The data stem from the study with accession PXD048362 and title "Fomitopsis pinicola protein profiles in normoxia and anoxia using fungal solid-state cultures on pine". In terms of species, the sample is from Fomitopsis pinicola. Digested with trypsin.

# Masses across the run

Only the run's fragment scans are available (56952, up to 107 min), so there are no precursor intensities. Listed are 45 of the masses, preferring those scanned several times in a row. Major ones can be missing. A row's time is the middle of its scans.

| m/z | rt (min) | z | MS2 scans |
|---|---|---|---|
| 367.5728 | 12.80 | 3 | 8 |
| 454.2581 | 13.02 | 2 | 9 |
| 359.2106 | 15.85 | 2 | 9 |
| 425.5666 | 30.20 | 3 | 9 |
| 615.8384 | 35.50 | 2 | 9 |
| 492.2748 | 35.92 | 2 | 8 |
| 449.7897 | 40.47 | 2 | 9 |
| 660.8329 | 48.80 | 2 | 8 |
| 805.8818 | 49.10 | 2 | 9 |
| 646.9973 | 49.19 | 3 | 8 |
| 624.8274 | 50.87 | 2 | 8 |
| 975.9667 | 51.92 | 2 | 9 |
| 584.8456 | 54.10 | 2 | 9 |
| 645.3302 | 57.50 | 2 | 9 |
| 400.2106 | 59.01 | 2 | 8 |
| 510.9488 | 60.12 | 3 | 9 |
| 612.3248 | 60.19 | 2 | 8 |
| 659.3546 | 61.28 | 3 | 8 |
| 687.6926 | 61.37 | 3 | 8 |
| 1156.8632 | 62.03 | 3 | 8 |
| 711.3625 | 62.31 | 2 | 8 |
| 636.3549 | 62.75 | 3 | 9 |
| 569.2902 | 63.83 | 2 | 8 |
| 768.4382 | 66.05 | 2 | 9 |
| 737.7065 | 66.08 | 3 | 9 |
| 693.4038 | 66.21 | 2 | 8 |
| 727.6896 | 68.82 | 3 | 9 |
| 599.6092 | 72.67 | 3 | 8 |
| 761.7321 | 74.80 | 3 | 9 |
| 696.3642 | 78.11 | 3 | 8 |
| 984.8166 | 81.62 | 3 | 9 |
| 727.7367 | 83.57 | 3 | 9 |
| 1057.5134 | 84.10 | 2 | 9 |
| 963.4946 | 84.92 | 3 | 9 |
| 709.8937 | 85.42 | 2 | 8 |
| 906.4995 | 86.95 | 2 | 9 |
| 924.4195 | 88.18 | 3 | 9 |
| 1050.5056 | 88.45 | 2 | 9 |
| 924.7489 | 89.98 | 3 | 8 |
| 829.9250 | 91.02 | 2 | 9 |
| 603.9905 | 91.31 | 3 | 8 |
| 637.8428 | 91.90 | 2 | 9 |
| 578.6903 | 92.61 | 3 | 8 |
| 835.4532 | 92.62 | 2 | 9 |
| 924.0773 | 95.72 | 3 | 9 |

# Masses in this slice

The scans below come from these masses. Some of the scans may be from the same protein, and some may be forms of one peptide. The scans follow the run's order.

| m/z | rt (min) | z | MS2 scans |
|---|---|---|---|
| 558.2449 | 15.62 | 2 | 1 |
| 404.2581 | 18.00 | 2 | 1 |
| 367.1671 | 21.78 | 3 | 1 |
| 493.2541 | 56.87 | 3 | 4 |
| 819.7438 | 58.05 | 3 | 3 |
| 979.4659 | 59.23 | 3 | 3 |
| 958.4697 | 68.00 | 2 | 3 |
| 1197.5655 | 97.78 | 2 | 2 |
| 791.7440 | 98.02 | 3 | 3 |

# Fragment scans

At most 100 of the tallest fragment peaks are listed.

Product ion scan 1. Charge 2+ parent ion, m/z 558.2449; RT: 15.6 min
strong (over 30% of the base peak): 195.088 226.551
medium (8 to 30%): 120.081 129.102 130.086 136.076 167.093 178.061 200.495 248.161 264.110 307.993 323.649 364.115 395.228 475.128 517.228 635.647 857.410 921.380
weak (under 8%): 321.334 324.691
First choice: GHSM[Oxidation]EYFTK
Probability correct: 90%
Fragment ions: 120.08 = Imm-F | 129.10 = y1-H2O | 130.09 = y1-NH3 | 136.08 = Imm-Y | 167.09 = a2 | 195.09 = b2 | 248.16 = y2 | 264.11 = b3-H2O | 364.12 = int. SM[Oxidation]E | 395.23 = y3 | 857.41 = y7-CH4SO

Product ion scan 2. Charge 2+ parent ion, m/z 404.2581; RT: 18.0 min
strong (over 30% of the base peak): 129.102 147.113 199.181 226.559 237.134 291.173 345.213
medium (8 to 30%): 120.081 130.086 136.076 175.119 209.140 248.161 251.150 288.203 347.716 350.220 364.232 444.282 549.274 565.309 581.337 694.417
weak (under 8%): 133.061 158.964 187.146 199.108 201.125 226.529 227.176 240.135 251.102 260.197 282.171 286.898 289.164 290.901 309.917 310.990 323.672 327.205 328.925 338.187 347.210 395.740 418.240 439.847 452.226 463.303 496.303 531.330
First choice: IIHVPTK
Probability correct: 85%
Also possible: LIHVPTK (15%)
These differ only by I and L, which have the same mass.
Fragment ions, assuming the first: 129.10 = y1-H2O | 130.09 = y1-NH3 | 147.11 = y1 | 199.11 = int. PT | 199.18 = a2 | 209.14 = int. HV-CO | 227.18 = b2 | 237.13 = int. HV | 248.16 = y2 | 251.15 = int. IH | 282.17 = y5-H2O++ | 291.17 = y5++ | 327.21 = y3-H2O | 345.21 = y3 | 347.72 = y6++ | 350.22 = int. IHV | 364.23 = b3 | 444.28 = y4 | 463.30 = b4 | 581.34 = y5 | 694.42 = y6

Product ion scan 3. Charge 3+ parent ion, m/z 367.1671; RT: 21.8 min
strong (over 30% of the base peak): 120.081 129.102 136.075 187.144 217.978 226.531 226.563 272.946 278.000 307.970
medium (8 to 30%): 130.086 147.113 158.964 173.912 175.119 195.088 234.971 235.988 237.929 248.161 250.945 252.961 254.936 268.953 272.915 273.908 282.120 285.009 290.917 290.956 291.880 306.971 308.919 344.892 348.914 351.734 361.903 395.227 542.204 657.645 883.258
Relative to scan 1, the neutral mass is about 16.00 Da lighter. Shared peaks include scan 1's b2, y2 and y3.
First choice: GHSMEYFTK
Probability correct: 99%
Fragment ions: 120.08 = Imm-F | 129.10 = y1-H2O | 130.09 = y1-NH3 | 136.08 = Imm-Y | 147.11 = y1 | 195.09 = b2 | 248.16 = y2 | 282.12 = b3 | 395.23 = y3 | 542.20 = b5

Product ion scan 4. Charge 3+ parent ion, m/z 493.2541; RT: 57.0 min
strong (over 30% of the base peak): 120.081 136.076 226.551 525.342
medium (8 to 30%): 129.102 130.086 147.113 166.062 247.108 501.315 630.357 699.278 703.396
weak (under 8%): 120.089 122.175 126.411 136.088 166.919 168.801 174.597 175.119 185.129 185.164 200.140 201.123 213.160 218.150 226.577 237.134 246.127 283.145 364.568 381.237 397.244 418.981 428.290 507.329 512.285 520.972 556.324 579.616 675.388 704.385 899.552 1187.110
First choice: QYYFDVHPPLAK
Probability correct: 99%
Fragment ions: 120.08 = Imm-F | 129.10 = y1-H2O | 130.09 = y1-NH3 | 136.08 = Imm-Y | 147.11 = y1 | 185.13 = int. LA | 200.14 = y2-H2O | 201.12 = y2-NH3 | 218.15 = y2 | 237.13 = int. VH | 381.24 = y7++ | 428.29 = y4 | 512.29 = y9++ | 525.34 = y5 | 699.28 = b5-H2O

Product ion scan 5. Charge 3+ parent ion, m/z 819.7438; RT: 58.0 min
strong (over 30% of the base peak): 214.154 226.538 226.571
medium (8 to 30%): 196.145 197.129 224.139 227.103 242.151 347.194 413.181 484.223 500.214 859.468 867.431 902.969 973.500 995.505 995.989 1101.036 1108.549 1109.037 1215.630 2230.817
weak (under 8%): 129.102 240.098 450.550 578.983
First choice: QLPEWAFNQQEINGNKNVAEK
Probability correct: 90%
Fragment ions: 129.10 = y1-H2O | 214.15 = a2 | 224.14 = b2-H2O | 242.15 = b2 | 347.19 = y3 | 413.18 = int. PEW | 484.22 = int. PEWA | 500.21 = int. NQQE | 859.47 = y8 | 973.50 = y9 | 995.51 = y17++ | 1108.55 = y19++ | 1215.63 = y11

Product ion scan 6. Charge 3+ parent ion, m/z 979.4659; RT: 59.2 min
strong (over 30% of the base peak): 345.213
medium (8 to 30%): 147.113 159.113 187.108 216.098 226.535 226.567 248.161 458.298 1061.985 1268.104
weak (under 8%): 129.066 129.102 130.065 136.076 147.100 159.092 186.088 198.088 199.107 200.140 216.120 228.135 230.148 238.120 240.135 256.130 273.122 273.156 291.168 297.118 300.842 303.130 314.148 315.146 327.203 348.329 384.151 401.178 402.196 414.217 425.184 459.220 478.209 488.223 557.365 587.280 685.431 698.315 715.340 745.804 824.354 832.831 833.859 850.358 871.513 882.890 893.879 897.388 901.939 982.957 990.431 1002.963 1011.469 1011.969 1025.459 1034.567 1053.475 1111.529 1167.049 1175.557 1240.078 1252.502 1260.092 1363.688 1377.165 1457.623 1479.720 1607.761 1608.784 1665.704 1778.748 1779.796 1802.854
First choice: VSSQGQQVTGYGHEDTNNYWQVIPTK
Probability correct: 99%
Fragment ions: 129.10 = y1-H2O | 136.08 = Imm-Y | 147.11 = y1 | 159.09 = Imm-W | 159.11 = a2 | 186.09 = int. QG | 187.11 = b2 | 198.09 = int. SQ-H2O | 199.11 = int. PT | 200.14 = int. QV-CO | 216.10 = int. SQ | 228.14 = int. QV | 230.15 = y2-H2O | 248.16 = y2 | 256.13 = b3-H2O | 303.13 = int. SSQ | 314.15 = int. QGQ | 315.15 = int. WQ | 327.20 = y3-H2O | 345.21 = y3 | 401.18 = int. SQGQ | 402.20 = b4 | 458.30 = y4 | 459.22 = b5 | 478.21 = int. YWQ | 557.37 = y5 | 587.28 = b6 | 685.43 = y6 | 698.32 = b7-NH3 | 715.34 = b7 | 871.51 = y7 | 982.96 = y16++ | 1002.96 = y17-NH3++ | 1011.47 = y17++ | 1011.97 = y17++ isotope | 1034.57 = y8 | 1053.48 = y18-NH3++ | 1061.99 = y18++ | 1111.53 = y19++ | 1167.05 = y20-NH3++ | 1175.56 = y20++ | 1268.10 = y22++ | 1363.69 = y11 | 1607.76 = y13

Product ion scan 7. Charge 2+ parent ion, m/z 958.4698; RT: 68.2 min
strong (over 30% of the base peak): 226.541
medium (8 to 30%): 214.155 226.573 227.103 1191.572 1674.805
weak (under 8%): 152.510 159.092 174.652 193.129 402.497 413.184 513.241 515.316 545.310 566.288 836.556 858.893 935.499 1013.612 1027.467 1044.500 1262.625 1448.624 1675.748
First choice: QLPEWAFNQQEINGNK
Probability correct: 90%
Fragment ions: 159.09 = Imm-W | 214.16 = a2 | 413.18 = int. PEW | 545.31 = y5 | 1262.63 = y11 | 1674.81 = y14

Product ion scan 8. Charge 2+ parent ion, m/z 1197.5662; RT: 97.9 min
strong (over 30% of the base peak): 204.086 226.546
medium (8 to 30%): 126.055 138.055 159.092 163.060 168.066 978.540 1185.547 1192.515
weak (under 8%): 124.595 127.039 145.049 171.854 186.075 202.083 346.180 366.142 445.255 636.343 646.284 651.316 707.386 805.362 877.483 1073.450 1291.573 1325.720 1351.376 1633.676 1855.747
First choice: SNIWFIDNIVEEESGTDVGNR
Probability correct: 90%
Fragment ions: 159.09 = Imm-W | 202.08 = b2 | 346.18 = y3 | 445.26 = y4 | 646.28 = y12++ | 1192.52 = y11 | 1291.57 = y12

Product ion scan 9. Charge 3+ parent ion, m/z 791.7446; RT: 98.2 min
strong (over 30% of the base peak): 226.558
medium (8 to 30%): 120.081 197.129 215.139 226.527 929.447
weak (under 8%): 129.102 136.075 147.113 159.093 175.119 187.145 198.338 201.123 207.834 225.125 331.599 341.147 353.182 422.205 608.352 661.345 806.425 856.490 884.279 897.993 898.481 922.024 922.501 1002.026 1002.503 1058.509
First choice: unidentified

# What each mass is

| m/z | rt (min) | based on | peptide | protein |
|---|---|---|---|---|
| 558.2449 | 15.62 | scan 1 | GHSM[Oxidation]EYFTK | Dolichyl-phosphate-mannose--protein mannosyltransferase (S8FH73) |
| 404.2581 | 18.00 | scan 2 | IIHVPTK | Dolichyl-phosphate-mannose--protein mannosyltransferase (S8FH73) |
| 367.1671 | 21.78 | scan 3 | GHSMEYFTK | Dolichyl-phosphate-mannose--protein mannosyltransferase (S8FH73) |
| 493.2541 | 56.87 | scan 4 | QYYFDVHPPLAK | Dolichyl-phosphate-mannose--protein mannosyltransferase (S8FH73) |
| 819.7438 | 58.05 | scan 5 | QLPEWAFNQQEINGNKNVAEK | Dolichyl-phosphate-mannose--protein mannosyltransferase (S8FH73) |
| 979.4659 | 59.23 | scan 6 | VSSQGQQVTGYGHEDTNNYWQVIPTK | Dolichyl-phosphate-mannose--protein mannosyltransferase (S8FH73) |
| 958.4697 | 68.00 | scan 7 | QLPEWAFNQQEINGNK | Dolichyl-phosphate-mannose--protein mannosyltransferase (S8FH73) |
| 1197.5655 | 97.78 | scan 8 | SNIWFIDNIVEEESGTDVGNR | Dolichyl-phosphate-mannose--protein mannosyltransferase (S8FH73) |
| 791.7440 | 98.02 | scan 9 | unknown | - |

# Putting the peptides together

- Scans 1, 2, 3, 4, 5, 6, 7 and 8: 7 peptides of Dolichyl-phosphate-mannose--protein mannosyltransferase (FOMPIDRAFT_1162813, S8FH73, Fomitopsis schrenkii). These scans cover residues 41-52, 213-221, 312-337, 419-425 and 434-475 of its 714 residues.